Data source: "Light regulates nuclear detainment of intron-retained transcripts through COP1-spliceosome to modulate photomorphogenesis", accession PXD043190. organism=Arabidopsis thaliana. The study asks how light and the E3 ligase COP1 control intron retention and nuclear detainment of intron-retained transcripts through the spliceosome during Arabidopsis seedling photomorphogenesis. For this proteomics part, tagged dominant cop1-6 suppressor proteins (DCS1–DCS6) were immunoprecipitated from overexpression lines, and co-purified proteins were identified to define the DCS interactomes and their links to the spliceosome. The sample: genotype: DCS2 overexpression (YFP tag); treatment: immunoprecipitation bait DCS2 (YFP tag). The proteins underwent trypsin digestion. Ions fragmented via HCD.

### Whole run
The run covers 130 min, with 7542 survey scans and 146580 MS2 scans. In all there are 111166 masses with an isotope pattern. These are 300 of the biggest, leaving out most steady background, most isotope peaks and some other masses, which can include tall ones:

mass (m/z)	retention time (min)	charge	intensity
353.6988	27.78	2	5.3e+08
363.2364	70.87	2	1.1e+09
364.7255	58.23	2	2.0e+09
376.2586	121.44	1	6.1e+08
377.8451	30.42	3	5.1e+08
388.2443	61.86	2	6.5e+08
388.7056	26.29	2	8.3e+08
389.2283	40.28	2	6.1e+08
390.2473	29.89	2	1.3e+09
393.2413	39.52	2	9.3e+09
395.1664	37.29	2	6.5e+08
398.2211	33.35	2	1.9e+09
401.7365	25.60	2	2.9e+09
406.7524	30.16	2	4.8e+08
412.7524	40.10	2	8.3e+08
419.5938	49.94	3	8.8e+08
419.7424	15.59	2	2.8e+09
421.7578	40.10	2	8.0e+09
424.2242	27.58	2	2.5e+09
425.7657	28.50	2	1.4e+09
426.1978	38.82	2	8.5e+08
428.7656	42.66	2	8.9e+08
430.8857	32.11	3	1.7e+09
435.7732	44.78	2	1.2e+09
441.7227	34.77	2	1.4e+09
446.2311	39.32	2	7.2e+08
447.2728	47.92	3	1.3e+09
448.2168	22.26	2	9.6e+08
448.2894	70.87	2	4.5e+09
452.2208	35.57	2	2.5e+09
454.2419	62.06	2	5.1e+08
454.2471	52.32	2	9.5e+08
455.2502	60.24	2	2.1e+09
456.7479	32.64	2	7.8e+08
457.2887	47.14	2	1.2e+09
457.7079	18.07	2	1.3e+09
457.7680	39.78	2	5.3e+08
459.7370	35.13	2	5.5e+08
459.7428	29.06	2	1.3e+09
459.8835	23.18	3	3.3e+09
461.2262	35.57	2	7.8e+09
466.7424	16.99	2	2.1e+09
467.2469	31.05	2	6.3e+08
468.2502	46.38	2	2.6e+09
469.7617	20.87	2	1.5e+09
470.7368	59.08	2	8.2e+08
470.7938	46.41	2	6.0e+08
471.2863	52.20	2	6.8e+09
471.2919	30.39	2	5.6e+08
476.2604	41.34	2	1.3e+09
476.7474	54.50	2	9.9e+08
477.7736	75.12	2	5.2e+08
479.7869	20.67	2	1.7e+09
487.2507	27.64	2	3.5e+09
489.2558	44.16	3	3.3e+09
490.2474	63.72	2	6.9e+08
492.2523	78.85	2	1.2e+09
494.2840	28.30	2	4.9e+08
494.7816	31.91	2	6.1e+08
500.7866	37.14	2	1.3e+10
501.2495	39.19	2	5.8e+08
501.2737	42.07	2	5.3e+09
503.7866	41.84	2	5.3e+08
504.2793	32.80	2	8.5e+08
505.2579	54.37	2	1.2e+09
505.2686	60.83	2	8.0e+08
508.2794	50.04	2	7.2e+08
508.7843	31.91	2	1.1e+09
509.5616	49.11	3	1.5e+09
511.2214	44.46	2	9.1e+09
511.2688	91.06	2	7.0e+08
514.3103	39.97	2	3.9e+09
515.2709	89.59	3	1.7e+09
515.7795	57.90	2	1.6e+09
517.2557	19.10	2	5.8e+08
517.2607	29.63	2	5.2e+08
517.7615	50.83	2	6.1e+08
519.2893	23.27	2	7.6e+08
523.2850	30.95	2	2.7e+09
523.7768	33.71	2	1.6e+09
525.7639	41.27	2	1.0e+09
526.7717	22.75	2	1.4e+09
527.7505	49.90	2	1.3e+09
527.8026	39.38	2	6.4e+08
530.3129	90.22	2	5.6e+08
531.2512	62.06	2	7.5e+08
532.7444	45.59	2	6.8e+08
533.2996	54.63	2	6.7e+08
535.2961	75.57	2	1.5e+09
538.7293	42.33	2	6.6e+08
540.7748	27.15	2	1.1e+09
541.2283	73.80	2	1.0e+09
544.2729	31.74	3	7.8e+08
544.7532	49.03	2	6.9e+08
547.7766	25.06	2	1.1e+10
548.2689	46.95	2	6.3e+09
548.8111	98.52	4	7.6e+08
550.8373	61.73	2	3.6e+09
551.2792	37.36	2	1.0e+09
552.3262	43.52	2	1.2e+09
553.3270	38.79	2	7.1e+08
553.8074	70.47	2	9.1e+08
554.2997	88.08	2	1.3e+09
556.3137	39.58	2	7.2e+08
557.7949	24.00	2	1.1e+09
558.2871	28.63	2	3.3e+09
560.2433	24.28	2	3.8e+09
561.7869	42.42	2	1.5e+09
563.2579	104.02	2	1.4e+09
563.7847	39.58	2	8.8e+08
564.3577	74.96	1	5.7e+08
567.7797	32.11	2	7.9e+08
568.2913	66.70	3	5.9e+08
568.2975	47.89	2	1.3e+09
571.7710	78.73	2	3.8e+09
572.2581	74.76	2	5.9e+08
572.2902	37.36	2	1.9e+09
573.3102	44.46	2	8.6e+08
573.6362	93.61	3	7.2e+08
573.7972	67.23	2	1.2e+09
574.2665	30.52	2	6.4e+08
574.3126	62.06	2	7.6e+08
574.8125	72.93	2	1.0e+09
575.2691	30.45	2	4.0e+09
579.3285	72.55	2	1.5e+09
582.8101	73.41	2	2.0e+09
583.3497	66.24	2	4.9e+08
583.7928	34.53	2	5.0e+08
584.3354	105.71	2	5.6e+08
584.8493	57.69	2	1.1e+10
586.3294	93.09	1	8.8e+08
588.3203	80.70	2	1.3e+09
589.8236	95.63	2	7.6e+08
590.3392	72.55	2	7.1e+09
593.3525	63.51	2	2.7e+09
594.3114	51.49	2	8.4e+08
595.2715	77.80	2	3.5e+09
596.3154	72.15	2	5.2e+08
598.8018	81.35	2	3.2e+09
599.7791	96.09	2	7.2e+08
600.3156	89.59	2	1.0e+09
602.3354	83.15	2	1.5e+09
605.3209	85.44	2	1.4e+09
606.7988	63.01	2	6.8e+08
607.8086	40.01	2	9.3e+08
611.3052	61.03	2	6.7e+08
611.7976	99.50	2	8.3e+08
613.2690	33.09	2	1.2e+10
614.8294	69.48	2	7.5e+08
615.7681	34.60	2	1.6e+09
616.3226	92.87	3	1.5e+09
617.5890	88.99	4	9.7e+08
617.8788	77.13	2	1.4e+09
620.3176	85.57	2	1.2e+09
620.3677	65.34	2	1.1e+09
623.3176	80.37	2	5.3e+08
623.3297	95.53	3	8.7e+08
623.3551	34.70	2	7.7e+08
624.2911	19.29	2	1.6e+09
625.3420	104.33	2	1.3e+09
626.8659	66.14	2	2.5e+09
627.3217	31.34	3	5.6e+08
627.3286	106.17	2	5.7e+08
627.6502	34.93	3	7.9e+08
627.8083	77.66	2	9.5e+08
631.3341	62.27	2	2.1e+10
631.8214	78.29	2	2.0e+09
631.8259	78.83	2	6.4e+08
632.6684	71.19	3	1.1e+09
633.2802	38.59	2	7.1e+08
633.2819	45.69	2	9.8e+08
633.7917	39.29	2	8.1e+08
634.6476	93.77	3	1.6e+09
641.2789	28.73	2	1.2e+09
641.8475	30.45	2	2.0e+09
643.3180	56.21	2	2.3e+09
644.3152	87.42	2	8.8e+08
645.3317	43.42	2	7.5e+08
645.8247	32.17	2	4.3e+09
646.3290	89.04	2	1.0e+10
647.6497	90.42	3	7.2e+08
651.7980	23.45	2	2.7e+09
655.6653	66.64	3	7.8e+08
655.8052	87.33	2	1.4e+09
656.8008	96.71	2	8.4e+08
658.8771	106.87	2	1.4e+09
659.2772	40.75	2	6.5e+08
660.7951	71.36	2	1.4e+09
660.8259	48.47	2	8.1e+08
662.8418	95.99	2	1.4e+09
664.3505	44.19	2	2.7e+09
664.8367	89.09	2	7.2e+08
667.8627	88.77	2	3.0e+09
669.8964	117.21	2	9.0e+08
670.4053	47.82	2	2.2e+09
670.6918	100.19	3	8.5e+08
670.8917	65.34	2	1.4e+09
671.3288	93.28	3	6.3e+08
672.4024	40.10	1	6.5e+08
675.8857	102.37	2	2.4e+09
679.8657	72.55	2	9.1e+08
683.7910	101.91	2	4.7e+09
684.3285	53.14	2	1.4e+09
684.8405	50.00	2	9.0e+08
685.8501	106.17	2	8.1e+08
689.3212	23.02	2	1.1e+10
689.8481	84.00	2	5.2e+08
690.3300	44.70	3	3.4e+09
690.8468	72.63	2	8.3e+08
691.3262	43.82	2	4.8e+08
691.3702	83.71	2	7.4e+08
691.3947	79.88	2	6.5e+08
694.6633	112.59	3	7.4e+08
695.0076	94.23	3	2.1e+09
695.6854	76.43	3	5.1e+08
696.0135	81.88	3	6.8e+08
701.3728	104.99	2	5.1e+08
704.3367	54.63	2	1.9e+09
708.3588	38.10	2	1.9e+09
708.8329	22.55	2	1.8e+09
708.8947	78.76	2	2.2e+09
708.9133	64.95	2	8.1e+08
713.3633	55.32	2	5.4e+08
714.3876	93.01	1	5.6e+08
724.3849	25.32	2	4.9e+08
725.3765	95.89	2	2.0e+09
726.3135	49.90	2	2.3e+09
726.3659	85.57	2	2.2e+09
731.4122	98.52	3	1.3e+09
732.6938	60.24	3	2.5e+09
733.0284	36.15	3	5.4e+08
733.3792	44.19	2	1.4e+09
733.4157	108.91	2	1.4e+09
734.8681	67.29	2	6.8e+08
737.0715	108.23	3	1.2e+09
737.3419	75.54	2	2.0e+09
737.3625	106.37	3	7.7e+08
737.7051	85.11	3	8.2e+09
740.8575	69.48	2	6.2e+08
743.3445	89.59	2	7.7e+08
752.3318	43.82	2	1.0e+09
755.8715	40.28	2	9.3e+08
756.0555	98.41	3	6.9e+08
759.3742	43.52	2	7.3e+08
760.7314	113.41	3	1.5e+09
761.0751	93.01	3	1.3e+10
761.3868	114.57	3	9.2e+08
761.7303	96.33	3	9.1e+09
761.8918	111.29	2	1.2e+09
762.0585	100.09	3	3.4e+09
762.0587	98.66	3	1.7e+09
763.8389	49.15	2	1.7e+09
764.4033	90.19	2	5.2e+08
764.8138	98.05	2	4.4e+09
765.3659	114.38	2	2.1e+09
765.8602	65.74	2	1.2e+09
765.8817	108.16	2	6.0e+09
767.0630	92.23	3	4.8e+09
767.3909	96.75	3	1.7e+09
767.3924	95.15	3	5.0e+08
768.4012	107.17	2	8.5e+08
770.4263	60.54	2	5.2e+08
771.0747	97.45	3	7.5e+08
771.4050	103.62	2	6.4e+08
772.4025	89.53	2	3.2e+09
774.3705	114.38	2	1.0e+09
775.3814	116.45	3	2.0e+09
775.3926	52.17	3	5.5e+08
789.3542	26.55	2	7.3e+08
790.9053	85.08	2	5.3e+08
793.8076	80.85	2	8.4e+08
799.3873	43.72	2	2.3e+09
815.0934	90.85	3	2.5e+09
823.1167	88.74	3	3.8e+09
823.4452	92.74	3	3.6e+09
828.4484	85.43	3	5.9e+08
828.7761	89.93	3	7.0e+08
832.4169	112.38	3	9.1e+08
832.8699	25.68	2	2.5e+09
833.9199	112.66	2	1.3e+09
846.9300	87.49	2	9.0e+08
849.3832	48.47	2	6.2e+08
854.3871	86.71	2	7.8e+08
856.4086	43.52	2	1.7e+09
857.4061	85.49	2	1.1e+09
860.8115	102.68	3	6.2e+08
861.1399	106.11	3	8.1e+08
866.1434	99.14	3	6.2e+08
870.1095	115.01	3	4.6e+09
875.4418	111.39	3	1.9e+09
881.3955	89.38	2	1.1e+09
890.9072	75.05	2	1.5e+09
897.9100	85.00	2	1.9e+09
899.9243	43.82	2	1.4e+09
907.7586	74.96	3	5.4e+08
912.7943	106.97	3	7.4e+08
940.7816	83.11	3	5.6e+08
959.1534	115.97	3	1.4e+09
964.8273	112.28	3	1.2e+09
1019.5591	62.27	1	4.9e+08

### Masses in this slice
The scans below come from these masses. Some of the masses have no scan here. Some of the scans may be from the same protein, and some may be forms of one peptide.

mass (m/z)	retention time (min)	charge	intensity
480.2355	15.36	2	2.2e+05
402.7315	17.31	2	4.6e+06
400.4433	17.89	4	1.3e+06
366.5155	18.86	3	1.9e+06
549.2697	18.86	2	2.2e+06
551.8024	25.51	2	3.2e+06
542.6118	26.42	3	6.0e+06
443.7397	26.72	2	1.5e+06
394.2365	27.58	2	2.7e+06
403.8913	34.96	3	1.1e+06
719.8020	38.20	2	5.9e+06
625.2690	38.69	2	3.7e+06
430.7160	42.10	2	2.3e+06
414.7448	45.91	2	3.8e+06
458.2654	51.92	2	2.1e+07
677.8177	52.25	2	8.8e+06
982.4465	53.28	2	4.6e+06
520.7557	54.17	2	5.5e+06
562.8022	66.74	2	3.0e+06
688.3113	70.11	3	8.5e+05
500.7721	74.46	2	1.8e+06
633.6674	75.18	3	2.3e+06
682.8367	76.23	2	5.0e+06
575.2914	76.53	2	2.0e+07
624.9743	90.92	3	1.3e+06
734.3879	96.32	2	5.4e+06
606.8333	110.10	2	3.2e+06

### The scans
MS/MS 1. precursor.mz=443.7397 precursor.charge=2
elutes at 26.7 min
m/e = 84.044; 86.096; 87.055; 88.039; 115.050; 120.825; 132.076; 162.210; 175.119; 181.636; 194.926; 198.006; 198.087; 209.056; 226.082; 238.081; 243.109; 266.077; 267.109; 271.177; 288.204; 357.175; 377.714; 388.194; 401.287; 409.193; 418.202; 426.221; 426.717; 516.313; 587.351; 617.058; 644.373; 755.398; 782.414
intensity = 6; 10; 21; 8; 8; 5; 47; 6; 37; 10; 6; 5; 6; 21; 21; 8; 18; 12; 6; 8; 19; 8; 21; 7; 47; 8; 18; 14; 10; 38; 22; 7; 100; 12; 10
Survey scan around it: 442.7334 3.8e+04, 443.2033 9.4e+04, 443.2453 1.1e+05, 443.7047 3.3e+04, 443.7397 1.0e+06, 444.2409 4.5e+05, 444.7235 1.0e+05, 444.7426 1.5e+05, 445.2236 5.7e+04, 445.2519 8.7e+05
Peptide matches: {"NQGADLIR": "99%"}
Source protein: Exocyst complex component SEC8 (SEC8, Q93YU5)
Assignments:
84.044  immonium Q-NH3
86.096  immonium L/I
87.055  a1
88.039  immonium D
175.119  y1
226.082  b2-NH3
243.109  b2
271.177  y2-NH3
288.204  y2
357.175  internal GADL
377.714  y7-H2O++
401.287  y3
516.313  y4
587.351  y5
644.373  y6
755.398  y7-NH3

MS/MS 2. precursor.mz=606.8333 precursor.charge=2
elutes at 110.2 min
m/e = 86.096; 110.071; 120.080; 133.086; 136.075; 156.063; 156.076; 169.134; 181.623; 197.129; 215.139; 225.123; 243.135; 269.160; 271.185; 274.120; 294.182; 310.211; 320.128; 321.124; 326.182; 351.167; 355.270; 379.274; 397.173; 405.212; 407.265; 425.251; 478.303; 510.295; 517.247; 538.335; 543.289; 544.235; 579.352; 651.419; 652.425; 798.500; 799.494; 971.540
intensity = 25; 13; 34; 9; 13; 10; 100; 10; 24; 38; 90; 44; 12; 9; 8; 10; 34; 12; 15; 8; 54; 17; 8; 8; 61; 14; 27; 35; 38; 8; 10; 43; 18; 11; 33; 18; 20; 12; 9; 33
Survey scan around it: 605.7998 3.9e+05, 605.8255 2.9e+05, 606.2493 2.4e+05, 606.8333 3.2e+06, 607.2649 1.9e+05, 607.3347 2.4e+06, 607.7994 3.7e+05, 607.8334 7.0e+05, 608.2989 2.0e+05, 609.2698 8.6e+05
Peptide matches: {"ELGDFLLVGIH": "99%"}
Source protein: Ethanolamine-phosphate cytidylyltransferase (PECT1, Q9ZVI9)
Assignments:
86.096  immonium L/I
110.071  immonium H
120.080  immonium F
156.076  y1
215.139  a2
225.123  b2-H2O
243.135  b2
269.160  y2
326.182  y3
397.173  b4-H2O
425.251  y4
538.335  y5
544.235  b5-H2O
651.419  y6

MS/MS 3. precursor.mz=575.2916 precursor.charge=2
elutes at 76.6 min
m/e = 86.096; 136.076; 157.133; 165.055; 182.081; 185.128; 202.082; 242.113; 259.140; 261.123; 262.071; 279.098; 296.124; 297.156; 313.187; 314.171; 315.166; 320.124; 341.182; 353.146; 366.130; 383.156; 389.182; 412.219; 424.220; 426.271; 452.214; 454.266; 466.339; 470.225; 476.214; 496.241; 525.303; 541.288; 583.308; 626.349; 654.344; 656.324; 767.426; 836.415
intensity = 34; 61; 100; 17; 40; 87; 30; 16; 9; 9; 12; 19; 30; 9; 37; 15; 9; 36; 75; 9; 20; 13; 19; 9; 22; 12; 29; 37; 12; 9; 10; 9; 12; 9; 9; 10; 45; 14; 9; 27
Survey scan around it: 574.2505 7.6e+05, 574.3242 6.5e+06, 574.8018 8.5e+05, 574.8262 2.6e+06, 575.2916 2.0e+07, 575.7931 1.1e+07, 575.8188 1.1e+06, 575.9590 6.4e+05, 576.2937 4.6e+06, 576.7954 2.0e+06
Peptide matches: {"ALEPSGVISNY": "99%"}
Source protein: Allene oxide cyclase 2, chloroplastic (AOC2, Q9LS02)
Assignments:
86.096  immonium L/I
136.076  immonium Y
157.133  a2
182.081  y1
185.128  b2
202.082  internal SN
242.113  internal PSG
279.098  y2-NH3
296.124  y2
297.156  internal ISN-H2O
314.171  b3
315.166  internal ISN
341.182  internal PSGV
366.130  y3-NH3
383.156  y3
454.266  internal PSGVI
496.241  y4
626.349  a7
654.344  b7
767.426  b8
836.415  y8

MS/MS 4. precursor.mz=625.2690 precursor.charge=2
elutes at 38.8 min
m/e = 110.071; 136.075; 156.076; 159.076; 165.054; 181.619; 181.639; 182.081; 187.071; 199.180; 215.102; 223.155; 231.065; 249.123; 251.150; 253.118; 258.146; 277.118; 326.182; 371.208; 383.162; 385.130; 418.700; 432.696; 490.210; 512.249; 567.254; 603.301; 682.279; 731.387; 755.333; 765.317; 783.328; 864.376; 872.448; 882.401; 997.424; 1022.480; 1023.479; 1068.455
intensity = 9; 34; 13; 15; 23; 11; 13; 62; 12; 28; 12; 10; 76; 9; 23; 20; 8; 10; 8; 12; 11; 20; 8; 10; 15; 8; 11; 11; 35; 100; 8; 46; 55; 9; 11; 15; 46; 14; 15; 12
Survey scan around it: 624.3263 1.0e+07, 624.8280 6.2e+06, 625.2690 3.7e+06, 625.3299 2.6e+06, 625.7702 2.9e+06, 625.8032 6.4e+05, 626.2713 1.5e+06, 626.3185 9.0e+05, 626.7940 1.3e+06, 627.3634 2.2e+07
Peptide matches: {"HLGGSDDTVDAY": "99%"}
Source protein: Glutaredoxin-C4 (GRXC4, Q8LFQ6)
Assignments:
110.071  immonium H
136.075  immonium Y
159.076  internal DA-CO
182.081  y1
187.071  internal DA
215.102  internal VD
223.155  a2
251.150  b2
253.118  y2
383.162  b8-H2O++
432.696  b9-H2O++
490.210  b10-H2O++
567.254  b6
682.279  b7
755.333  a8
765.317  b8-H2O
783.328  b8
864.376  b9-H2O
882.401  b9
997.424  b10
1068.455  b11

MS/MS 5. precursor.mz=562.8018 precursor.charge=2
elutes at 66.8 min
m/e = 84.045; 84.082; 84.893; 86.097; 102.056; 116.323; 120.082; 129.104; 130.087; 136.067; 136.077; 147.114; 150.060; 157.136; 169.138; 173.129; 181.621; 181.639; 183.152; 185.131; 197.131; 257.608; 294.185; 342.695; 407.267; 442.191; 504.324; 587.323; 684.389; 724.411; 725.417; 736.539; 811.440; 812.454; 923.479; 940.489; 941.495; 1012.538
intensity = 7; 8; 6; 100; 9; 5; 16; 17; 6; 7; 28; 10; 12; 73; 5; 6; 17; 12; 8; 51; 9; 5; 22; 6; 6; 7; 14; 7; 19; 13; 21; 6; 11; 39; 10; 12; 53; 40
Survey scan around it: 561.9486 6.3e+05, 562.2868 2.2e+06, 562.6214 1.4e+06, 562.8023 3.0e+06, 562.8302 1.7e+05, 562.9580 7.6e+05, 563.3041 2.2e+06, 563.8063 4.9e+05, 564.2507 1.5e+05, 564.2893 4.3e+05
Peptide matches: {"LAESYGPIFK": "99%"}
Source protein: a variant or close relative of Uncharacterized protein (AN1_LOCUS17829, A0A654FNG9)
Assignments:
84.045  immonium E-H2O
84.082  immonium K-NH3
86.097  immonium L/I
102.056  immonium E
120.082  immonium F
129.104  y1-H2O
130.087  y1-NH3
136.077  immonium Y
147.114  y1
157.136  a2
185.131  b2
294.185  y2
407.267  y3
504.324  y4
724.411  y6
811.440  y7
923.479  y8-NH3
940.489  y8

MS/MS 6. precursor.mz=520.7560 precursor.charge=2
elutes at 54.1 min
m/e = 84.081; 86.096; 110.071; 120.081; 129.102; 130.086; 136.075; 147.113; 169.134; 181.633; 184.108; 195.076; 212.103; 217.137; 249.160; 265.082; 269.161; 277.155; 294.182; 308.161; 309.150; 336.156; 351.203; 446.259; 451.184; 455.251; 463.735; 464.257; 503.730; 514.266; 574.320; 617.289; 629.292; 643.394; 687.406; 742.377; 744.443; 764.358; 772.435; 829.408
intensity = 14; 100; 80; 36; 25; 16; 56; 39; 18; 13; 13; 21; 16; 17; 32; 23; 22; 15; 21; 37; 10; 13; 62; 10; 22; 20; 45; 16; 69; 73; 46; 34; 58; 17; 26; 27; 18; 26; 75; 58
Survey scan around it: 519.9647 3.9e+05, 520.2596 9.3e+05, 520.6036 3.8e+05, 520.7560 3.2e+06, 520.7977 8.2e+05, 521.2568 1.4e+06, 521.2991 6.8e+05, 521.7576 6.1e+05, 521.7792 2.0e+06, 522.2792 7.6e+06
Peptide matches: {"NPSLDYGFK": "99%"}
Source protein: Phenylalanine ammonia-lyase 1 (PAL1, P35510) (or a close relative)
Assignments:
84.081  immonium K-NH3
86.096  immonium L/I
120.081  immonium F
129.102  y1-H2O
130.086  y1-NH3
136.075  immonium Y
147.113  y1
184.108  a2
195.076  b2-NH3
212.103  b2
277.155  y2-NH3
294.182  y2
351.203  y3
463.735  y8++
514.266  y4
629.292  y5
742.377  y6
829.408  y7

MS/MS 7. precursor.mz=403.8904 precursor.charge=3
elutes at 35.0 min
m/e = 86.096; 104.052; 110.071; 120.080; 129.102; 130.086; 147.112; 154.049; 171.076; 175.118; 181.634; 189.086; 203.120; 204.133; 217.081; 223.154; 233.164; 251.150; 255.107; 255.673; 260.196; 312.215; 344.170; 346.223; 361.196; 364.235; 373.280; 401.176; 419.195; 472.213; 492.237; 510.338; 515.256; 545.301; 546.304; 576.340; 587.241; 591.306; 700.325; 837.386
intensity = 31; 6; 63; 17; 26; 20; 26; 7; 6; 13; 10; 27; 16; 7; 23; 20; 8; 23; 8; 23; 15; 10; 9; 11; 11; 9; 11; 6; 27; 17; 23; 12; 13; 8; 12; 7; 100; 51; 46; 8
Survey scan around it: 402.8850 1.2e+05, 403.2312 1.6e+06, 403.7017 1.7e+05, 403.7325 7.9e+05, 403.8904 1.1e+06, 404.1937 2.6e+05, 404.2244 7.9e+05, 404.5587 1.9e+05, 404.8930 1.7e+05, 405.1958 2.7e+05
Peptide matches: {"DREADIHILK": "99%"}
Source protein: Exocyst complex component SEC8 (SEC8, Q93YU5)
Assignments:
86.096  immonium L/I
110.071  immonium H
129.102  y1-H2O
130.086  y1-NH3
147.112  y1
223.154  internal IH-CO
251.150  internal IH
255.107  b2-NH3
255.673  y4++
260.196  y2
312.215  y5++
364.235  internal IHI
373.280  y3
401.176  b3
419.195  b7++
472.213  b4
510.338  y4
587.241  b5
700.325  b6
837.386  b7

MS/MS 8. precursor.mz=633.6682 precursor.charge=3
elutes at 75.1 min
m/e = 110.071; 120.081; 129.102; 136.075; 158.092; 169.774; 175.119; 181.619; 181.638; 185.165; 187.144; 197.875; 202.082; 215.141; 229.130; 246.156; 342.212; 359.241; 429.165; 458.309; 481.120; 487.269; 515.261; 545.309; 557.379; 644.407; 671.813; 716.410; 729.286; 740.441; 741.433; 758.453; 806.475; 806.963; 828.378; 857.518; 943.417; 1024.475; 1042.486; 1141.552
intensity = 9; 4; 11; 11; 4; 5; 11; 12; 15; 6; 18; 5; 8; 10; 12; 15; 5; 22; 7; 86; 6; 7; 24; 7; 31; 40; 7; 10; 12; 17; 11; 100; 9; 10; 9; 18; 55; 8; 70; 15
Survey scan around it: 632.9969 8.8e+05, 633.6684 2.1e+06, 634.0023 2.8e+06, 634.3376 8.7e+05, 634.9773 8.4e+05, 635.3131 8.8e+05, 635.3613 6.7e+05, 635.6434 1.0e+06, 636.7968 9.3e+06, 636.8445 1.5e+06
Peptide matches: {"TIYHPTDDVVNSVVIAR": "99%"}
Source protein: Nicotianamine synthase 1 (NAS1, Q9FF79)
Assignments:
110.071  immonium H
136.075  immonium Y
158.092  y1-NH3
175.119  y1
187.144  a2
202.082  internal NS
215.141  b2
229.130  y2-NH3
246.156  y2
342.212  y3-NH3
359.241  y3
429.165  internal PTDD
458.309  y4
487.269  a4
515.261  b4
557.379  y5
644.407  y6
671.813  b12++
740.441  y7-H2O
741.433  y7-NH3
758.453  y7
857.518  y8
943.417  b8
1024.475  b9-H2O
1042.486  b9
1141.552  b10

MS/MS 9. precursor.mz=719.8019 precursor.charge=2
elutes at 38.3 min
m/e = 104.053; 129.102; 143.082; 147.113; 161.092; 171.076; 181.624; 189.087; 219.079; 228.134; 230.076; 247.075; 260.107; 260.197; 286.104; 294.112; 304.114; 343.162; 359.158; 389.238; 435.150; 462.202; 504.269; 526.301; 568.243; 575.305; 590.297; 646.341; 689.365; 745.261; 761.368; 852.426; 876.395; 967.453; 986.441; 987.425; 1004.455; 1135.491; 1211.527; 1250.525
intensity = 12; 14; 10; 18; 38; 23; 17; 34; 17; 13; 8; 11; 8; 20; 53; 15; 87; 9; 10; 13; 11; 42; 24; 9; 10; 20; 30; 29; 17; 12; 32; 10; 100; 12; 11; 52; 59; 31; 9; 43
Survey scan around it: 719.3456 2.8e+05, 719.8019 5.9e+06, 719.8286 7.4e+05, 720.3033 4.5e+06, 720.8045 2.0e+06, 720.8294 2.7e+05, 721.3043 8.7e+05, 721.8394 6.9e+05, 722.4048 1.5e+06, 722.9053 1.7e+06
Peptide matches: {"TSDMQDDAADEIK": "99%"}
Source protein: 14-3-3-like protein GF14 omega (GRF2, Q01525)
Assignments:
104.053  immonium M
129.102  y1-H2O
143.082  internal AA
147.113  y1
161.092  a2
171.076  b2-H2O
189.087  b2
219.079  internal DM-CO
247.075  internal DM
260.107  internal MQ
260.197  y2
286.104  b3-H2O
304.114  b3
389.238  y3
435.150  b4
504.269  y4
568.243  y10++
575.305  y5
646.341  y6
761.368  y7
876.395  y8
986.441  y9-H2O
987.425  y9-NH3
1004.455  y9
1135.491  y10
1250.525  y11

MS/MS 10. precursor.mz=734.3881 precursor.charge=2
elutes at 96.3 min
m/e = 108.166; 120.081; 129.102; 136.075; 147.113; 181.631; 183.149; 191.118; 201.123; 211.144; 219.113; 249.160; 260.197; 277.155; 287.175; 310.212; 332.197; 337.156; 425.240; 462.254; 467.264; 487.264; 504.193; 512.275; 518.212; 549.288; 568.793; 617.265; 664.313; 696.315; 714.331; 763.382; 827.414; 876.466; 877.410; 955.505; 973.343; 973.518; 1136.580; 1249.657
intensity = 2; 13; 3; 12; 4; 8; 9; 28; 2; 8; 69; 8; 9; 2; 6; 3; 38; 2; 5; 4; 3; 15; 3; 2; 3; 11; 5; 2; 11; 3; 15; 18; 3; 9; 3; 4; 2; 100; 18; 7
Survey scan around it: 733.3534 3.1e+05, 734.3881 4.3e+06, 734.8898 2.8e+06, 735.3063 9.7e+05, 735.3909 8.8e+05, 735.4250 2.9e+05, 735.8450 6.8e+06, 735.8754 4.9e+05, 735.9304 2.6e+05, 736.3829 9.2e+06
Peptide matches: {"AFLYPIVDSSDLK": "99%"}
Source protein: Nicotianamine synthase 1 (NAS1, Q9FF79)
Assignments:
120.081  immonium F
129.102  y1-H2O
136.075  immonium Y
147.113  y1
183.149  internal PI-CO
191.118  a2
211.144  internal PI
219.113  b2
249.160  internal LY-CO
260.197  y2
277.155  internal LY
310.212  internal PIV
332.197  b3
425.240  internal PIVD
462.254  y4
487.264  y9++
549.288  y5
568.793  y10++
664.313  y6
763.382  y7
876.466  y8
955.505  y9-H2O
973.518  y9
1136.580  y10
1249.657  y11

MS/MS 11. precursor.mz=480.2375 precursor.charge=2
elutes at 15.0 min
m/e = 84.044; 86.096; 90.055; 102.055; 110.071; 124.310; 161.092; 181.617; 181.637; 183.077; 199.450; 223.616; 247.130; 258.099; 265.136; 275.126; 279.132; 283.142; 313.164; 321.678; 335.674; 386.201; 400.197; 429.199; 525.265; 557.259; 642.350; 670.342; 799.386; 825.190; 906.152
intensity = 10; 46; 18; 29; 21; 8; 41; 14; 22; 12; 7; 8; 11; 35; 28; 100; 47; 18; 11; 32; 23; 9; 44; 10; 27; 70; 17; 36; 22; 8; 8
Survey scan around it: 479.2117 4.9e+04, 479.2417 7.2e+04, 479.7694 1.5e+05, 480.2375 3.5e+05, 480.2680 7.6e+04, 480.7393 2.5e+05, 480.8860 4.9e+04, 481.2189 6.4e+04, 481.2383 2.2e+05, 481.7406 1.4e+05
Peptide matches: {"HHPGQIEAA": "99%"}
Source protein: Phenylalanine ammonia-lyase 1 (PAL1, P35510) (or a close relative)
Assignments:
84.044  immonium E-H2O
86.096  immonium L/I
90.055  y1
102.055  immonium E
110.071  immonium H
161.092  y2
247.130  a2
275.126  b2
279.132  b5++
283.142  internal PGQ
335.674  b6++
400.197  b7++
429.199  b4
525.265  internal PGQIE
557.259  b5
642.350  a6
670.342  b6
799.386  b7

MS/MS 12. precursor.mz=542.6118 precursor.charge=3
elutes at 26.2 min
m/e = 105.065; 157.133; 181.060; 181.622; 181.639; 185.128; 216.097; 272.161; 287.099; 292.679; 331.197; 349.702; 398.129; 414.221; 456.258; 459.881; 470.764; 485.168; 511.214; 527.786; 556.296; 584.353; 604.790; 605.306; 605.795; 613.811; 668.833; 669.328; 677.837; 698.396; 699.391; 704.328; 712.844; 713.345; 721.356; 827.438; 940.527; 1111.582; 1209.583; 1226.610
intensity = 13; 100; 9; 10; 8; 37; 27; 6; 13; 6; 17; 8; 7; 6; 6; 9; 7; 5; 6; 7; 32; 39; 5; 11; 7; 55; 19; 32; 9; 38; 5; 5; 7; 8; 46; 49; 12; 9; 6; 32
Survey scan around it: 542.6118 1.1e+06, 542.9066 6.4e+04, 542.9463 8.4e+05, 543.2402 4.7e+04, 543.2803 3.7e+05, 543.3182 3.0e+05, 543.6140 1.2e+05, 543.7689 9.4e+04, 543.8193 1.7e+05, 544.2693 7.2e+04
Peptide matches: {"ALSQN(deam)GNIENPRPSK": "99%"}
Source protein: Allene oxide cyclase 2, chloroplastic (AOC2, Q9LS02)
Assignments:
157.133  a2
185.128  b2
216.097  internal SQ
272.161  b3
287.099  internal N(deam)GN
292.679  y5++
331.197  y3
349.702  y6++
414.221  y7++
470.764  y8++
527.786  y9++
556.296  y10++
584.353  y5
613.811  y11++
668.833  y12-H2O++
669.328  y12-NH3++
677.837  y12++
698.396  y6
712.844  y13-NH3++
713.345  y13-NH3++ isotope
721.356  y13++
827.438  y7
940.527  y8
1111.582  y10
1209.583  y11-NH3
1226.610  y11

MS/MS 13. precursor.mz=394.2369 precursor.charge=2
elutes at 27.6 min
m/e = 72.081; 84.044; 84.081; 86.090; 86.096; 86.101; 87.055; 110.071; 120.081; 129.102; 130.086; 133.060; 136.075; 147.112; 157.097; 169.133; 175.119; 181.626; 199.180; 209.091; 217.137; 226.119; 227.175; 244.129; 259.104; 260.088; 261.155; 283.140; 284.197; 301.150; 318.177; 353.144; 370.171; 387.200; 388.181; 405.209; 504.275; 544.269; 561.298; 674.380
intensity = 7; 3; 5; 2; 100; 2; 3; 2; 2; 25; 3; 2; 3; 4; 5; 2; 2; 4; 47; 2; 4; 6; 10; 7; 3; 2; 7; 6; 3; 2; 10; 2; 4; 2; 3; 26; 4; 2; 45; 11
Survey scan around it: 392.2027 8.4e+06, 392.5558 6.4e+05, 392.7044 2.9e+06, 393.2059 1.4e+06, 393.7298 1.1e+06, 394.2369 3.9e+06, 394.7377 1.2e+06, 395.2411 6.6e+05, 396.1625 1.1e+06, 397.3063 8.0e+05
Peptide matches: {"LLGVSGNK": "99%"}
Source protein: Glutaredoxin-C4 (GRXC4, Q8LFQ6)
Assignments:
72.081  immonium V
84.081  immonium K-NH3
86.096  immonium L/I
87.055  immonium N
129.102  y1-H2O
130.086  y1-NH3
147.112  y1
157.097  internal GV
199.180  a2
227.175  b2
244.129  y2-NH3
259.104  internal SGN
261.155  y2
284.197  b3
301.150  y3-NH3
318.177  y3
387.200  y4-H2O
388.181  y4-NH3
405.209  y4
504.275  y5
544.269  y6-NH3
561.298  y6
674.380  y7

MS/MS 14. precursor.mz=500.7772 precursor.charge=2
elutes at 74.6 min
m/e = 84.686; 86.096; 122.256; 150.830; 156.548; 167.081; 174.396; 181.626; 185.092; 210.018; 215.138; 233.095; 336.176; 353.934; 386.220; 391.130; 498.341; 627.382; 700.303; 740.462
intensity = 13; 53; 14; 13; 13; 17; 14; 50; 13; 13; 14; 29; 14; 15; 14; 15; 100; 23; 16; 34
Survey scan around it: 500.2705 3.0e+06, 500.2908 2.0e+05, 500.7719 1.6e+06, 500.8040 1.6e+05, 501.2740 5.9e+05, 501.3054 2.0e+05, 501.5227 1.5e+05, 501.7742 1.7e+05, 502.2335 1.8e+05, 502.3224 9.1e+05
Peptide matches: {"EMLEPLLR": "90%"}
Source protein: Exosome complex exonuclease RRP44 homolog A (RRP44A, Q9SHL7)
Assignments:
86.096  immonium L/I
233.095  a2
498.341  y4
627.382  y5
740.462  y6

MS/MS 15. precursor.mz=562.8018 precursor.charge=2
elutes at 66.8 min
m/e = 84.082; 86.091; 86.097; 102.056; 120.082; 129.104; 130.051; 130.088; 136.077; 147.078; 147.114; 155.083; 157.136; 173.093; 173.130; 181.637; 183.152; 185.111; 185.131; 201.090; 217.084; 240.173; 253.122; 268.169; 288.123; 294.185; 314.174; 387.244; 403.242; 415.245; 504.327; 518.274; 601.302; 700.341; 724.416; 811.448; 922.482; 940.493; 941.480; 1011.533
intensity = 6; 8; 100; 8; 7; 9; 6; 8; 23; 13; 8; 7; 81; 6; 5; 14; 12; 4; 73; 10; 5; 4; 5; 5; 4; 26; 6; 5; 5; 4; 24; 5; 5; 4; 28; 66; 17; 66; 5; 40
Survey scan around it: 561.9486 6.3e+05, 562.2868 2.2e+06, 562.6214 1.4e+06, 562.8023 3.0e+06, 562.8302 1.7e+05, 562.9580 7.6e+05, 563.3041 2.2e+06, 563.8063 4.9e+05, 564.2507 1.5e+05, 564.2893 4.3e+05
The same precursor as scan 5 and at about the same time. Recurring here: that scan's b2, y1, y2, y4, y6, y7 and y8.
Peptide matches: {"LAESYGPIFK": "99%"}
Source protein: a variant or close relative of Uncharacterized protein (AN1_LOCUS17829, A0A654FNG9)
Assignments:
84.082  immonium K-NH3
86.097  immonium L/I
102.056  immonium E
120.082  immonium F
129.104  y1-H2O
130.088  y1-NH3
136.077  immonium Y
147.114  y1
155.083  internal GP
157.136  a2
173.093  internal AE-CO
185.131  b2
201.090  internal AE
217.084  internal ES
268.169  internal GPI
288.123  internal AES
294.185  y2
314.174  b3
504.327  y4
700.341  b7-H2O
724.416  y6
811.448  y7
922.482  y8-H2O
940.493  y8
1011.533  y9

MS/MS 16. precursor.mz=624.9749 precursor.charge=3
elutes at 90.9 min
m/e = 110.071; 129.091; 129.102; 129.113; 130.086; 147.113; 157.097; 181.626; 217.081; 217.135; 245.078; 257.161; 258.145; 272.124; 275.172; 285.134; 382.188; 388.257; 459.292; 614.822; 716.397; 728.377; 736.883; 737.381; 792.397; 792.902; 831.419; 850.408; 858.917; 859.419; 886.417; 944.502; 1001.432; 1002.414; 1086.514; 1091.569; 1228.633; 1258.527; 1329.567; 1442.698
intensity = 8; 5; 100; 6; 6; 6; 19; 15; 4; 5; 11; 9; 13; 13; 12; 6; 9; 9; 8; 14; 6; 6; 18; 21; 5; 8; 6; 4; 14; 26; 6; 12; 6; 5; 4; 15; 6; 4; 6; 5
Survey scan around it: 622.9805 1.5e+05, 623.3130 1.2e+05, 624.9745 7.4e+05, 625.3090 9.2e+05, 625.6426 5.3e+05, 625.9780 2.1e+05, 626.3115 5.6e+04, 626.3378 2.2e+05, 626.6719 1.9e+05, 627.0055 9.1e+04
Peptide matches: {"GVDEPFHFLDQEAIQK": "99%"}
Source protein: Proteasome subunit alpha type-1-A (PAF1, P34066)
Assignments:
110.071  immonium H
129.102  a2
130.086  y1-NH3
147.113  y1
157.097  b2
217.081  internal DE-CO
245.078  internal DE
257.161  y2-H2O
258.145  y2-NH3
272.124  b3
275.172  y2
285.134  internal FH
382.188  internal PFH
388.257  y3
459.292  y4
614.822  y10++
716.397  y6
728.377  y12-NH3++
736.883  y12++
737.381  y12++ isotope
792.397  y13-H2O++
792.902  y13-H2O++ isotope
831.419  y7
850.408  y14-NH3++
858.917  y14++
859.419  y14++ isotope
944.502  y8
1091.569  y9
1228.633  y10

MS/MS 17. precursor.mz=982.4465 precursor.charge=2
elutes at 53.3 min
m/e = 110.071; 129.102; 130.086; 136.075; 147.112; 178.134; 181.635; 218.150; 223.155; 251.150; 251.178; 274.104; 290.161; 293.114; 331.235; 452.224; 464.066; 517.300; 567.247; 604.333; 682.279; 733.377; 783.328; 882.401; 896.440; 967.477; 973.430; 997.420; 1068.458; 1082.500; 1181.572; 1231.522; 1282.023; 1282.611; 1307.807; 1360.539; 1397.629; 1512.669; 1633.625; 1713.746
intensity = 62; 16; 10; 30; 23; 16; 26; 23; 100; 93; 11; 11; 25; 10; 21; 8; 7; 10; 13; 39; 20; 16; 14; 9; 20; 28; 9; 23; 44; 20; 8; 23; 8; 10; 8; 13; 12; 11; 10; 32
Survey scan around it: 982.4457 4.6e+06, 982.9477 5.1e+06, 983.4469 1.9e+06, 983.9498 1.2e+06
Against scan 4, this peptide measures about 714.36 Da heavier. Recurring here: that scan's b2, b6, b7, b8, b9, b10 and b11. Shifted by that mass: scan 4's y1 to 896.440 (y8 here), y2 to 967.477 (y9 here).
Peptide matches: {"HLGGSDDTVDAYESGELAK": "99%"}
Source protein: Glutaredoxin-C4 (GRXC4, Q8LFQ6)
Assignments:
110.071  immonium H
129.102  y1-H2O
130.086  y1-NH3
136.075  immonium Y
147.112  y1
218.150  y2
223.155  a2
251.150  b2
274.104  internal ESG
290.161  b3-H2O
293.114  internal YE
331.235  y3
452.224  b5
517.300  y5
567.247  b6
604.333  y6
682.279  b7
733.377  y7
783.328  b8
882.401  b9
896.440  y8
967.477  y9
973.430  precursor-H2O++
997.420  b10
1068.458  b11
1082.500  y10
1181.572  y11
1231.522  b12
1282.611  y12
1397.629  y13
1512.669  y14
1713.746  y17

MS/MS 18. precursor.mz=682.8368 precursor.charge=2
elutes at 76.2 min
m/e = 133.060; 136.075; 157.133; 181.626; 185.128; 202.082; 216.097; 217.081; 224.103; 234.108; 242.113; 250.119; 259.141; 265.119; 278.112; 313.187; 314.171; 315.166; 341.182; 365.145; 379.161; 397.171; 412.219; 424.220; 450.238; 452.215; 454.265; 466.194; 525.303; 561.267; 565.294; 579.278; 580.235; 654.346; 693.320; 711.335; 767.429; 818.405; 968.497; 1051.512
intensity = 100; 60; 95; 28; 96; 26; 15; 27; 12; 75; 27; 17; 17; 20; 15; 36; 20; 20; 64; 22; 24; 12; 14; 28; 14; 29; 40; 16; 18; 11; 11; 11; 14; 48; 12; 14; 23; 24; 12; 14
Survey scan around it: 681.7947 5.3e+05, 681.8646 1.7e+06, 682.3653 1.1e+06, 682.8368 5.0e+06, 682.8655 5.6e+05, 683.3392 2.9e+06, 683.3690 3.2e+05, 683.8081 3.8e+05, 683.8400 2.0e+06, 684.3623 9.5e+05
Compared with scan 3, this peptide measures about 215.09 Da heavier. The peaks in common include scan 3's b2, b3, b7 and b8. Moved by the same mass: scan 3's y1 to 397.171 (y3 here), y4 to 711.335 (y6 here), y8 to 1051.512 (y10 here).
Peptide matches: {"ALEPSGVISNYTN": "99%"}
Source protein: Allene oxide cyclase 2, chloroplastic (AOC2, Q9LS02)
Assignments:
133.060  y1
136.075  immonium Y
157.133  a2
185.128  b2
202.082  internal SN
216.097  y2-H2O
217.081  y2-NH3
224.103  internal PSG-H2O
234.108  y2
242.113  internal PSG
250.119  internal NY-CO
265.119  internal YT
278.112  internal NY
314.171  b3
315.166  internal ISN
341.182  internal PSGV
365.145  internal SNY
379.161  y3-H2O
397.171  y3
454.265  internal PSGVI
466.194  internal SNYT
580.235  y5-H2O
654.346  b7
693.320  y6-H2O
711.335  y6
767.429  b8
968.497  b10
1051.512  y10

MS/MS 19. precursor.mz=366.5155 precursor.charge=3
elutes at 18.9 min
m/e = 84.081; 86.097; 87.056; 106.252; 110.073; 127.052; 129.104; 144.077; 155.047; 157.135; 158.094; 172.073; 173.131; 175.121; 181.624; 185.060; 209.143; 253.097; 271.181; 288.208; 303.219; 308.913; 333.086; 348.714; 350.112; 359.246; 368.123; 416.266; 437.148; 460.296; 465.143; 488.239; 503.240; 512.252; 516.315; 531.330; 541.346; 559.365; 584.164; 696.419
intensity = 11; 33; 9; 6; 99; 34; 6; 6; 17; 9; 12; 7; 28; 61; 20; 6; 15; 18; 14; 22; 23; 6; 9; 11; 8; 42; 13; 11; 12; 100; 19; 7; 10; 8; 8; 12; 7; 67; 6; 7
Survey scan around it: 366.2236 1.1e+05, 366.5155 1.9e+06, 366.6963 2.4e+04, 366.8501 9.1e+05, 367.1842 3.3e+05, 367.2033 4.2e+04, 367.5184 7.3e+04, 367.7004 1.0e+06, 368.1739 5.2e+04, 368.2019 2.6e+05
Peptide matches: {"GNDDHVTAIR": "99%"}
Source protein: 14-3-3-like protein GF14 omega (GRF2, Q01525)
Assignments:
86.097  immonium L/I
87.056  immonium N
110.073  immonium H
144.077  a2
155.047  b2-NH3
158.094  y1-NH3
172.073  b2
175.121  y1
253.097  internal DH
271.181  y2-NH3
288.208  y2
348.714  y6++
359.246  y3
368.123  internal DDH
460.296  y4
512.252  y9-NH3++
541.346  y5-H2O
559.365  y5
696.419  y6

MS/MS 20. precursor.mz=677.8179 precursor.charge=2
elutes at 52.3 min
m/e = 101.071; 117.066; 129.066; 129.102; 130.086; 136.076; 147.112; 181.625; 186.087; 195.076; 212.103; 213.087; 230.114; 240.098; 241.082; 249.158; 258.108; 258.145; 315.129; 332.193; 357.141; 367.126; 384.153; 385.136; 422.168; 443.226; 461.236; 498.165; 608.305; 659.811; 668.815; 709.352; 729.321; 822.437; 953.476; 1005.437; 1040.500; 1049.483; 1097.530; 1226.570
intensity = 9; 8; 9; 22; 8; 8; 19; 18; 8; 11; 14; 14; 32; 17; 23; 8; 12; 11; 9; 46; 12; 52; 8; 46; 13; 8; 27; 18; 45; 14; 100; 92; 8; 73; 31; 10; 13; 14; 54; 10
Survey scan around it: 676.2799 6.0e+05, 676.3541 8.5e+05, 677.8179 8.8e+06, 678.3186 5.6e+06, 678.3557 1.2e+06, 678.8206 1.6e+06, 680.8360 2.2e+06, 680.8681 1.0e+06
Peptide matches: {"QEGSMLTFEGQK": "99%"}
Source protein: Nuclear transport factor 2A (NTF2A, Q9FZK4)
Assignments:
101.071  a1
129.102  y1-H2O
130.086  y1-NH3
147.112  y1
186.087  internal GQ
230.114  a2
240.098  b2-H2O
241.082  b2-NH3
258.108  b2
258.145  y2-NH3
315.129  b3
332.193  y3
384.153  b4-H2O
385.136  b4-NH3
443.226  y4-H2O
461.236  y4
608.305  y5
668.815  precursor-H2O++
709.352  y6
729.321  b7-H2O
822.437  y7
953.476  y8
1005.437  b9-H2O
1040.500  y9
1097.530  y10
1226.570  y11

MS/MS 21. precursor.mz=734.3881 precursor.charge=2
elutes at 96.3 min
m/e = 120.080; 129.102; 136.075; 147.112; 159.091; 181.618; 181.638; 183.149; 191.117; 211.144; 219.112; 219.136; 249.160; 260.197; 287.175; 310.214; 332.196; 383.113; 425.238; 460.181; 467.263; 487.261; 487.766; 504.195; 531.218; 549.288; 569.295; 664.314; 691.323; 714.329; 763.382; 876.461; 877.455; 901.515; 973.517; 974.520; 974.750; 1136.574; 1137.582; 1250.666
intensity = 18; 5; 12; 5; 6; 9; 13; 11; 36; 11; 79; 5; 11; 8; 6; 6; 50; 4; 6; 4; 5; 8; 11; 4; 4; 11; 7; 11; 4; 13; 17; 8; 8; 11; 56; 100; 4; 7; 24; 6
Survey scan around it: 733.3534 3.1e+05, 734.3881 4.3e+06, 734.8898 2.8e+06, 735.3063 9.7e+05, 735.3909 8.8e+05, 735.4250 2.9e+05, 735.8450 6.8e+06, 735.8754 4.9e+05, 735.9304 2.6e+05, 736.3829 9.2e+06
Same precursor as scan 10 and at about the same time. Recurring here: that scan's y2, y5, y6, y7, y8, y9, y9++ and y10.
Peptide matches: {"AFLYPIVDSSDLK": "99%"}
Source protein: Nicotianamine synthase 1 (NAS1, Q9FF79)
Assignments:
120.080  immonium F
129.102  y1-H2O
136.075  immonium Y
147.112  y1
183.149  internal PI-CO
191.117  a2
211.144  internal PI
219.112  b2
260.197  y2
310.214  internal PIV
332.196  b3
425.238  internal PIVD
487.261  y9++
549.288  y5
664.314  y6
763.382  y7
876.461  y8
973.517  y9
1136.574  y10

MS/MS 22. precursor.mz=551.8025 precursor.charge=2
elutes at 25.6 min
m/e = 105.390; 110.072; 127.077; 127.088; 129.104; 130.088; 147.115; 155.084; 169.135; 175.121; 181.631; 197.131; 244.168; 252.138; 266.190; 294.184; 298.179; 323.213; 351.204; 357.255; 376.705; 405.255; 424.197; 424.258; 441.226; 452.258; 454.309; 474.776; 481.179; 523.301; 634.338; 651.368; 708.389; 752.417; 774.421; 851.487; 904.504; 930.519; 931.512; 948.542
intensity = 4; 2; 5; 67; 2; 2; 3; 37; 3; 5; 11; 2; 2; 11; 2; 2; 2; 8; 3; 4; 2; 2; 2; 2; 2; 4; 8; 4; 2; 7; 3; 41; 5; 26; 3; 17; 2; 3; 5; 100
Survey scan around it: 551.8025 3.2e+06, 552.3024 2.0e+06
Peptide matches: {"GPPVTPLHER": "99%"}
Source protein: Ethanolamine-phosphate cytidylyltransferase (PECT1, Q9ZVI9)
Assignments:
110.072  immonium H
127.088  a2
155.084  b2
169.135  internal PV-CO
175.121  y1
197.131  internal PV
252.138  b3
294.184  internal PPV
298.179  internal PVT
323.213  a4
351.204  b4
424.197  y3-NH3
441.226  y3
452.258  b5
474.776  y8++
523.301  y9++
634.338  y5-NH3
651.368  y5
752.417  y6
851.487  y7
931.512  y8-NH3
948.542  y8

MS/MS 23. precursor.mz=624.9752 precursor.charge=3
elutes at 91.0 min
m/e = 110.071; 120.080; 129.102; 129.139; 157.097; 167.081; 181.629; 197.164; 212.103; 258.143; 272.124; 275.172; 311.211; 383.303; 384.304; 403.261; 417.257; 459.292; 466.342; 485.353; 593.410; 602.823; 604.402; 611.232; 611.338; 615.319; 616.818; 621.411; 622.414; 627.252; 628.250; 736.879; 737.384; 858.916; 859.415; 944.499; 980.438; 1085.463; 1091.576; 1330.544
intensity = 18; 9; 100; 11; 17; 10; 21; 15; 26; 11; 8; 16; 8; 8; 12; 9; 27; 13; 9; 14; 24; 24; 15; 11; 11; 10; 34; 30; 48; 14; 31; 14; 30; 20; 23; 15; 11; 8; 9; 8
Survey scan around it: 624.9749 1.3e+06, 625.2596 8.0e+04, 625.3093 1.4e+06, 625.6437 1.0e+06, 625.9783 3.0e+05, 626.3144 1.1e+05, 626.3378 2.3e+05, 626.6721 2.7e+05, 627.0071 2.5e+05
The same precursor as scan 16 and at about the same time. Shared peaks include scan 16's b2, b3, y2, y4, y8, y9, y12++ and y14++.
Peptide matches: {"GVDEPFHFLDQEAIQK": "90%"}
Source protein: Proteasome subunit alpha type-1-A (PAF1, P34066)
Assignments:
110.071  immonium H
120.080  immonium F
129.102  a2
157.097  b2
258.143  y2-NH3
272.124  b3
275.172  y2
459.292  y4
736.879  y12++
858.916  y14++
859.415  y14++ isotope
944.499  y8
1091.576  y9

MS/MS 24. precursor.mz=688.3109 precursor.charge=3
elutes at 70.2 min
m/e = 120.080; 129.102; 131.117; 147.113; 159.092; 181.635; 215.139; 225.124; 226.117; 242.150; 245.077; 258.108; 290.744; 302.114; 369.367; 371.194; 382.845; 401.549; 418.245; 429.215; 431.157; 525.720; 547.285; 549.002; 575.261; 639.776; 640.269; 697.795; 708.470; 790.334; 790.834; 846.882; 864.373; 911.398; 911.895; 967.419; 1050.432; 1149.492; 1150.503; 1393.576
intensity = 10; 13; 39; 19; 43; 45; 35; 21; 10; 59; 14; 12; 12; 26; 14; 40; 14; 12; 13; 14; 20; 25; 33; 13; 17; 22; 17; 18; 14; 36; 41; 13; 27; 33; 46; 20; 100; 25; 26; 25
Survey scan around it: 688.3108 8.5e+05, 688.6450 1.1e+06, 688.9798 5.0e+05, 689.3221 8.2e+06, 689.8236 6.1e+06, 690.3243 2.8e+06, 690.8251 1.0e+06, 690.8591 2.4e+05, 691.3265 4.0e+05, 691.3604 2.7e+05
Peptide matches: {"LQEIWDEVGESDDERDK": "99%"}
Source protein: 65-kDa microtubule-associated protein 1 (MAP65-1, Q9FLP0)
Assignments:
129.102  y1-H2O
147.113  y1
159.092  immonium W
225.124  b2-NH3
242.150  b2
245.077  internal DE
258.108  internal QE
302.114  internal WD
371.194  b3
418.245  y3
429.215  internal EIW
431.157  internal WDE
525.720  y9++
547.285  y4
575.261  y10++
639.776  y11++
790.334  y13++
790.834  y13++ isotope
846.882  y14++
864.373  y7
911.398  y15++
911.895  y15++ isotope
1050.432  y9
1149.492  y10
1150.503  y10 isotope
1393.576  y12

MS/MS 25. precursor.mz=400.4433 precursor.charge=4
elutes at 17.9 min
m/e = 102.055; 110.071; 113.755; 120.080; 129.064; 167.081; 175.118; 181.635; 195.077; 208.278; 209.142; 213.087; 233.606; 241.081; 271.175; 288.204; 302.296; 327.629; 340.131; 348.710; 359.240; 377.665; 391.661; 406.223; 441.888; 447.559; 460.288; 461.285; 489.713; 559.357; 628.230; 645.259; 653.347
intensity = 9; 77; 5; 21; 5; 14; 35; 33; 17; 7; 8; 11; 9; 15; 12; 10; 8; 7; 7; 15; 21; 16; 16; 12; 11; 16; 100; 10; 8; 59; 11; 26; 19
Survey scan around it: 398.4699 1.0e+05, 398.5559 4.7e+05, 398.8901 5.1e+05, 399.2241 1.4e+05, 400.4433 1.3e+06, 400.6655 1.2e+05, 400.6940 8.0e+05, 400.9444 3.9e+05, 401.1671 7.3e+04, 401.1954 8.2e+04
Against scan 19, this peptide measures about 501.22 Da heavier. The peaks in common include scan 19's y1, y2, y3, y4, y5 and y6++.
Peptide matches: {"EESRGNDDHVTAIR": "99%"}
Source protein: 14-3-3-like protein GF14 omega (GRF2, Q01525)
Assignments:
102.055  a1
110.071  immonium H
175.118  y1
241.081  b2-H2O
271.175  y2-NH3
288.204  y2
348.710  y6++
359.240  y3
406.223  y7++
447.559  y12+++
460.288  y4
559.357  y5

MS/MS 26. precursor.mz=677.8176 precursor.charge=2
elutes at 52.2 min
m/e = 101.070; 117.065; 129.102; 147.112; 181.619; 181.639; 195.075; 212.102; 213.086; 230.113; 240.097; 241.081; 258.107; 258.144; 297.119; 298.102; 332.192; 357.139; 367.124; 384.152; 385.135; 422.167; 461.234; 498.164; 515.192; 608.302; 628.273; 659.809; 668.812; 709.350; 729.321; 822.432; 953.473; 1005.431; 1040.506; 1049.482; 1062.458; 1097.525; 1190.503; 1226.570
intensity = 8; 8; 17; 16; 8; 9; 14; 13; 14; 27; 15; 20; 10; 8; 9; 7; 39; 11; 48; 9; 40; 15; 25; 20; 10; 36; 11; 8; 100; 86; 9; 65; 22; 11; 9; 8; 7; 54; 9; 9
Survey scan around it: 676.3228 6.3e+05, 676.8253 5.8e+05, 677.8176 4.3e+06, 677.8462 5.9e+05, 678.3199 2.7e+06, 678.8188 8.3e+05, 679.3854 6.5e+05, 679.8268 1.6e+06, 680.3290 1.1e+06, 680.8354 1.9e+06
Same precursor as scan 20 and at about the same time. Recurring here: scan 20's y4, y5, y6, y7, y8, y9, y10 and y11.
Peptide matches: {"QEGSMLTFEGQK": "99%"}
Source protein: Nuclear transport factor 2A (NTF2A, Q9FZK4)
Assignments:
101.070  a1
129.102  y1-H2O
147.112  y1
230.113  a2
240.097  b2-H2O
241.081  b2-NH3
258.107  b2
258.144  y2-NH3
297.119  b3-H2O
298.102  b3-NH3
332.192  y3
384.152  b4-H2O
385.135  b4-NH3
461.234  y4
515.192  b5-H2O
608.302  y5
628.273  b6-H2O
668.812  precursor-H2O++
709.350  y6
729.321  b7-H2O
822.432  y7
953.473  y8
1005.431  b9-H2O
1040.506  y9
1062.458  b10-H2O
1097.525  y10
1190.503  b11-H2O
1226.570  y11

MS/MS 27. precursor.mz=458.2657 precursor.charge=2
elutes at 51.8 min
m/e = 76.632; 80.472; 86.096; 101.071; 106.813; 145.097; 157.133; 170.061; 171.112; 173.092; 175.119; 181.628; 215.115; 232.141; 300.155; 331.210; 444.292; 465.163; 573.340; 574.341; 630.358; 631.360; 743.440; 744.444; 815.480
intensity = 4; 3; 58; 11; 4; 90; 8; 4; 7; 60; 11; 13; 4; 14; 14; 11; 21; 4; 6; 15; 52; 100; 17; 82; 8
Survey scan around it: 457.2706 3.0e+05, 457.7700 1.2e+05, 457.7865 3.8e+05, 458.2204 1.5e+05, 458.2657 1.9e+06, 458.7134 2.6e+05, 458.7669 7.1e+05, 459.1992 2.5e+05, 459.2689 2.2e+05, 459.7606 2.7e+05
Peptide matches: {"TALGEIVGR": "99%"}
Source protein: Glutaredoxin-C4 (GRXC4, Q8LFQ6)
Assignments:
86.096  immonium L/I
145.097  a2
171.112  internal LG
173.092  b2
175.119  y1
215.115  y2-NH3
232.141  y2
300.155  internal LGE
331.210  y3
444.292  y4
573.340  y5
630.358  y6
743.440  y7

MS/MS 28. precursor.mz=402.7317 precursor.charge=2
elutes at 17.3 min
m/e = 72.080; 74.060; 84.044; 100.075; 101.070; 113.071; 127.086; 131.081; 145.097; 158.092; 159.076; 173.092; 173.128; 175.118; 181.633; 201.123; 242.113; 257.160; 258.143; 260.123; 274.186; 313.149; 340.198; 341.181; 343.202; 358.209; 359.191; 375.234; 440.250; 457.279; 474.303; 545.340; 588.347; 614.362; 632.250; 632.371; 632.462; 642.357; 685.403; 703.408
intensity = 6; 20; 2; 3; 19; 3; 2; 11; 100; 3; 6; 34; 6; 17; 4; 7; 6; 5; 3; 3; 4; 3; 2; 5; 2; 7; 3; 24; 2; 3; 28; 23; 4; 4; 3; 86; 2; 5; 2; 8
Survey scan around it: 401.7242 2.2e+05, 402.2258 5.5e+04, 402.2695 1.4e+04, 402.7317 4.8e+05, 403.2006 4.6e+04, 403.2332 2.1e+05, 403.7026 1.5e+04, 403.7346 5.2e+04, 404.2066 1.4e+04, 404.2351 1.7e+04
Peptide matches: {"TASAVTVR": "99%"}
Source protein: Large ribosomal subunit protein eL43y (RPL37AC, Q8RXU5) (or a close relative)
Assignments:
72.080  immonium V
74.060  a1
131.081  internal AS-CO
145.097  a2
158.092  y1-NH3
159.076  internal AS
173.092  b2
173.128  internal VT-CO
175.118  y1
201.123  internal VT
242.113  b3-H2O
257.160  y2-NH3
258.143  internal SAV
260.123  b3
274.186  y2
313.149  b4-H2O
343.202  y7-H2O++
358.209  y3-NH3
359.191  internal SAVT
375.234  y3
457.279  y4-NH3
474.303  y4
545.340  y5
614.362  y6-H2O
632.371  y6
685.403  y7-H2O
703.408  y7

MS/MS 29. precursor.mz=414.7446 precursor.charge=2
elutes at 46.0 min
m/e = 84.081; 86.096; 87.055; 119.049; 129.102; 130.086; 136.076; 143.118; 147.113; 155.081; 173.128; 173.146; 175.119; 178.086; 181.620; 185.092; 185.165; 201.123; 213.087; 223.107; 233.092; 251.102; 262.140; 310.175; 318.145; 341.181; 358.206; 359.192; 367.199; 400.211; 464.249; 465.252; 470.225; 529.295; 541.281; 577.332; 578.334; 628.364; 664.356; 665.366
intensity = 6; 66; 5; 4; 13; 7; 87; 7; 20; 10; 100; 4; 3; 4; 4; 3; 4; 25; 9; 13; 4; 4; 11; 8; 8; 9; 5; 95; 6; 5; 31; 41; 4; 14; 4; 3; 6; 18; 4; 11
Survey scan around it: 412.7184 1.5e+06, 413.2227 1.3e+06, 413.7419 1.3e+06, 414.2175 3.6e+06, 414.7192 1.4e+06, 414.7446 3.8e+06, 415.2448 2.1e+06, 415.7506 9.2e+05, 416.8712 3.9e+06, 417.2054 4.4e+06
Peptide matches: {"SLVGIPDK": "98%"}
Source protein: 65-kDa microtubule-associated protein 1 (MAP65-1, Q9FLP0)
Assignments:
84.081  immonium K-NH3
86.096  immonium L/I
129.102  y1-H2O
130.086  y1-NH3
147.113  y1
173.128  a2
185.092  internal PD-CO
201.123  b2
213.087  internal PD
262.140  y2
341.181  y3-H2O
359.192  y3
529.295  y5
628.364  y6

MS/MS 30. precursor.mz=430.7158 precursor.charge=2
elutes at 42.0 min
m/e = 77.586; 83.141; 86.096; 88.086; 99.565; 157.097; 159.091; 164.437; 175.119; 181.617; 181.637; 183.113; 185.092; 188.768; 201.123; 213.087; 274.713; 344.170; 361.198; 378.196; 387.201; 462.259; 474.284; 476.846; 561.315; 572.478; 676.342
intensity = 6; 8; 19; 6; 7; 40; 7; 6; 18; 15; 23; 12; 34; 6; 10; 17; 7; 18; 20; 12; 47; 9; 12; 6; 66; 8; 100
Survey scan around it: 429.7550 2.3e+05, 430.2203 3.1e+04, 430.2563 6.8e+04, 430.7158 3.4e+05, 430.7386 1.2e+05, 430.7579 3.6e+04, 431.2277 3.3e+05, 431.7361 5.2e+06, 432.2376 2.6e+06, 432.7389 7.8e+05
Peptide matches: {"SPDSLWR": "99%"}
Source protein: At3g27230 (At3g27230, Q9LK30)
Assignments:
86.096  immonium L/I
157.097  a2
159.091  immonium W
175.119  y1
183.113  internal SL-H2O
185.092  b2
201.123  internal SL
213.087  internal PD
344.170  y2-NH3
361.198  y2
378.196  y6-H2O++
387.201  y6++
474.284  y3
561.315  y4
676.342  y5

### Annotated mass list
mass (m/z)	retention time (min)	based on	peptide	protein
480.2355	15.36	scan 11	HHPGQIEAA	PAL1 (or a close relative)
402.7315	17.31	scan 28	TASAVTVR	RPL37AC (or a close relative)
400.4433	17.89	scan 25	EESRGNDDHVTAIR	GRF2
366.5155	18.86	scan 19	GNDDHVTAIR	GRF2
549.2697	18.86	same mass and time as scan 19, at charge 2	GNDDHVTAIR	GRF2
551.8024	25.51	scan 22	GPPVTPLHER	PECT1
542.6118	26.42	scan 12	ALSQN(deam)GNIENPRPSK	AOC2
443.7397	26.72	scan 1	NQGADLIR	SEC8
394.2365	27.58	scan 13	LLGVSGNK	GRXC4
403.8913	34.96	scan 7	DREADIHILK	SEC8
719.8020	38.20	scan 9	TSDMQDDAADEIK	GRF2
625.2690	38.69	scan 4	HLGGSDDTVDAY	GRXC4
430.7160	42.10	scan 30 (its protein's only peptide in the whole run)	SPDSLWR	At3g27230 (Q9LK30) (rests on one peptide)
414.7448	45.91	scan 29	SLVGIPDK	MAP65-1
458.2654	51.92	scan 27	TALGEIVGR	GRXC4
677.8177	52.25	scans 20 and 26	QEGSMLTFEGQK	NTF2A
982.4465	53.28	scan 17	HLGGSDDTVDAYESGELAK	GRXC4
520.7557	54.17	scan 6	NPSLDYGFK	PAL1 (or a close relative)
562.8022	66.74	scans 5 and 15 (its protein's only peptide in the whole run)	LAESYGPIFK	a variant or close relative of Uncharacterized protein (A0A654FNG9) (rests on one peptide)
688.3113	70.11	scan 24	LQEIWDEVGESDDERDK	MAP65-1
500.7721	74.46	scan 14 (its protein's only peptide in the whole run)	EMLEPLLR	RRP44A (rests on one peptide)
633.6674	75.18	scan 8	TIYHPTDDVVNSVVIAR	NAS1
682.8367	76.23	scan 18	ALEPSGVISNYTN	AOC2
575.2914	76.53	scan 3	ALEPSGVISNY	AOC2
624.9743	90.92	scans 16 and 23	GVDEPFHFLDQEAIQK	PAF1
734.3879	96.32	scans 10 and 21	AFLYPIVDSSDLK	NAS1
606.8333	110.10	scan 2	ELGDFLLVGIH	PECT1

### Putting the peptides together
- Scans 1 and 7: 2 peptides of Exocyst complex component SEC8 (SEC8, Q93YU5). These scans cover residues 46-55 and 576-583 of its 1053 residues.
- Scans 2 and 22: 2 peptides of Ethanolamine-phosphate cytidylyltransferase (PECT1, Q9ZVI9). These scans cover residues 99-108 and 279-289 of its 421 residues.
- Scans 3, 12 and 18: 3 peptides of Allene oxide cyclase 2, chloroplastic (AOC2, Q9LS02). These scans cover residues 66-80 and 241-253 of its 253 residues.
- Scans 4, 13, 17 and 27: 4 peptides of Glutaredoxin-C4 (GRXC4, Q8LFQ6). These scans cover residues 85-93 and 105-131 of its 135 residues.
- Scans 6 and 11: 2 peptides of Phenylalanine ammonia-lyase 1 (PAL1, P35510). These scans cover residues 319-327 and 457-465 of its 725 residues. Each could also come from a close relative.
- Scans 8, 10 and 21: 2 peptides of Nicotianamine synthase 1 (NAS1, Q9FF79). These scans cover residues 240-252 and 258-274 of its 320 residues.
- Scans 9, 19 and 25: 3 peptides of 14-3-3-like protein GF14 omega (GRF2, Q01525). These scans cover residues 73-86 and 235-247 of its 259 residues.
- Scans 24 and 29: 2 peptides of 65-kDa microtubule-associated protein 1 (MAP65-1, Q9FLP0). These scans cover residues 23-39 and 88-95 of its 587 residues.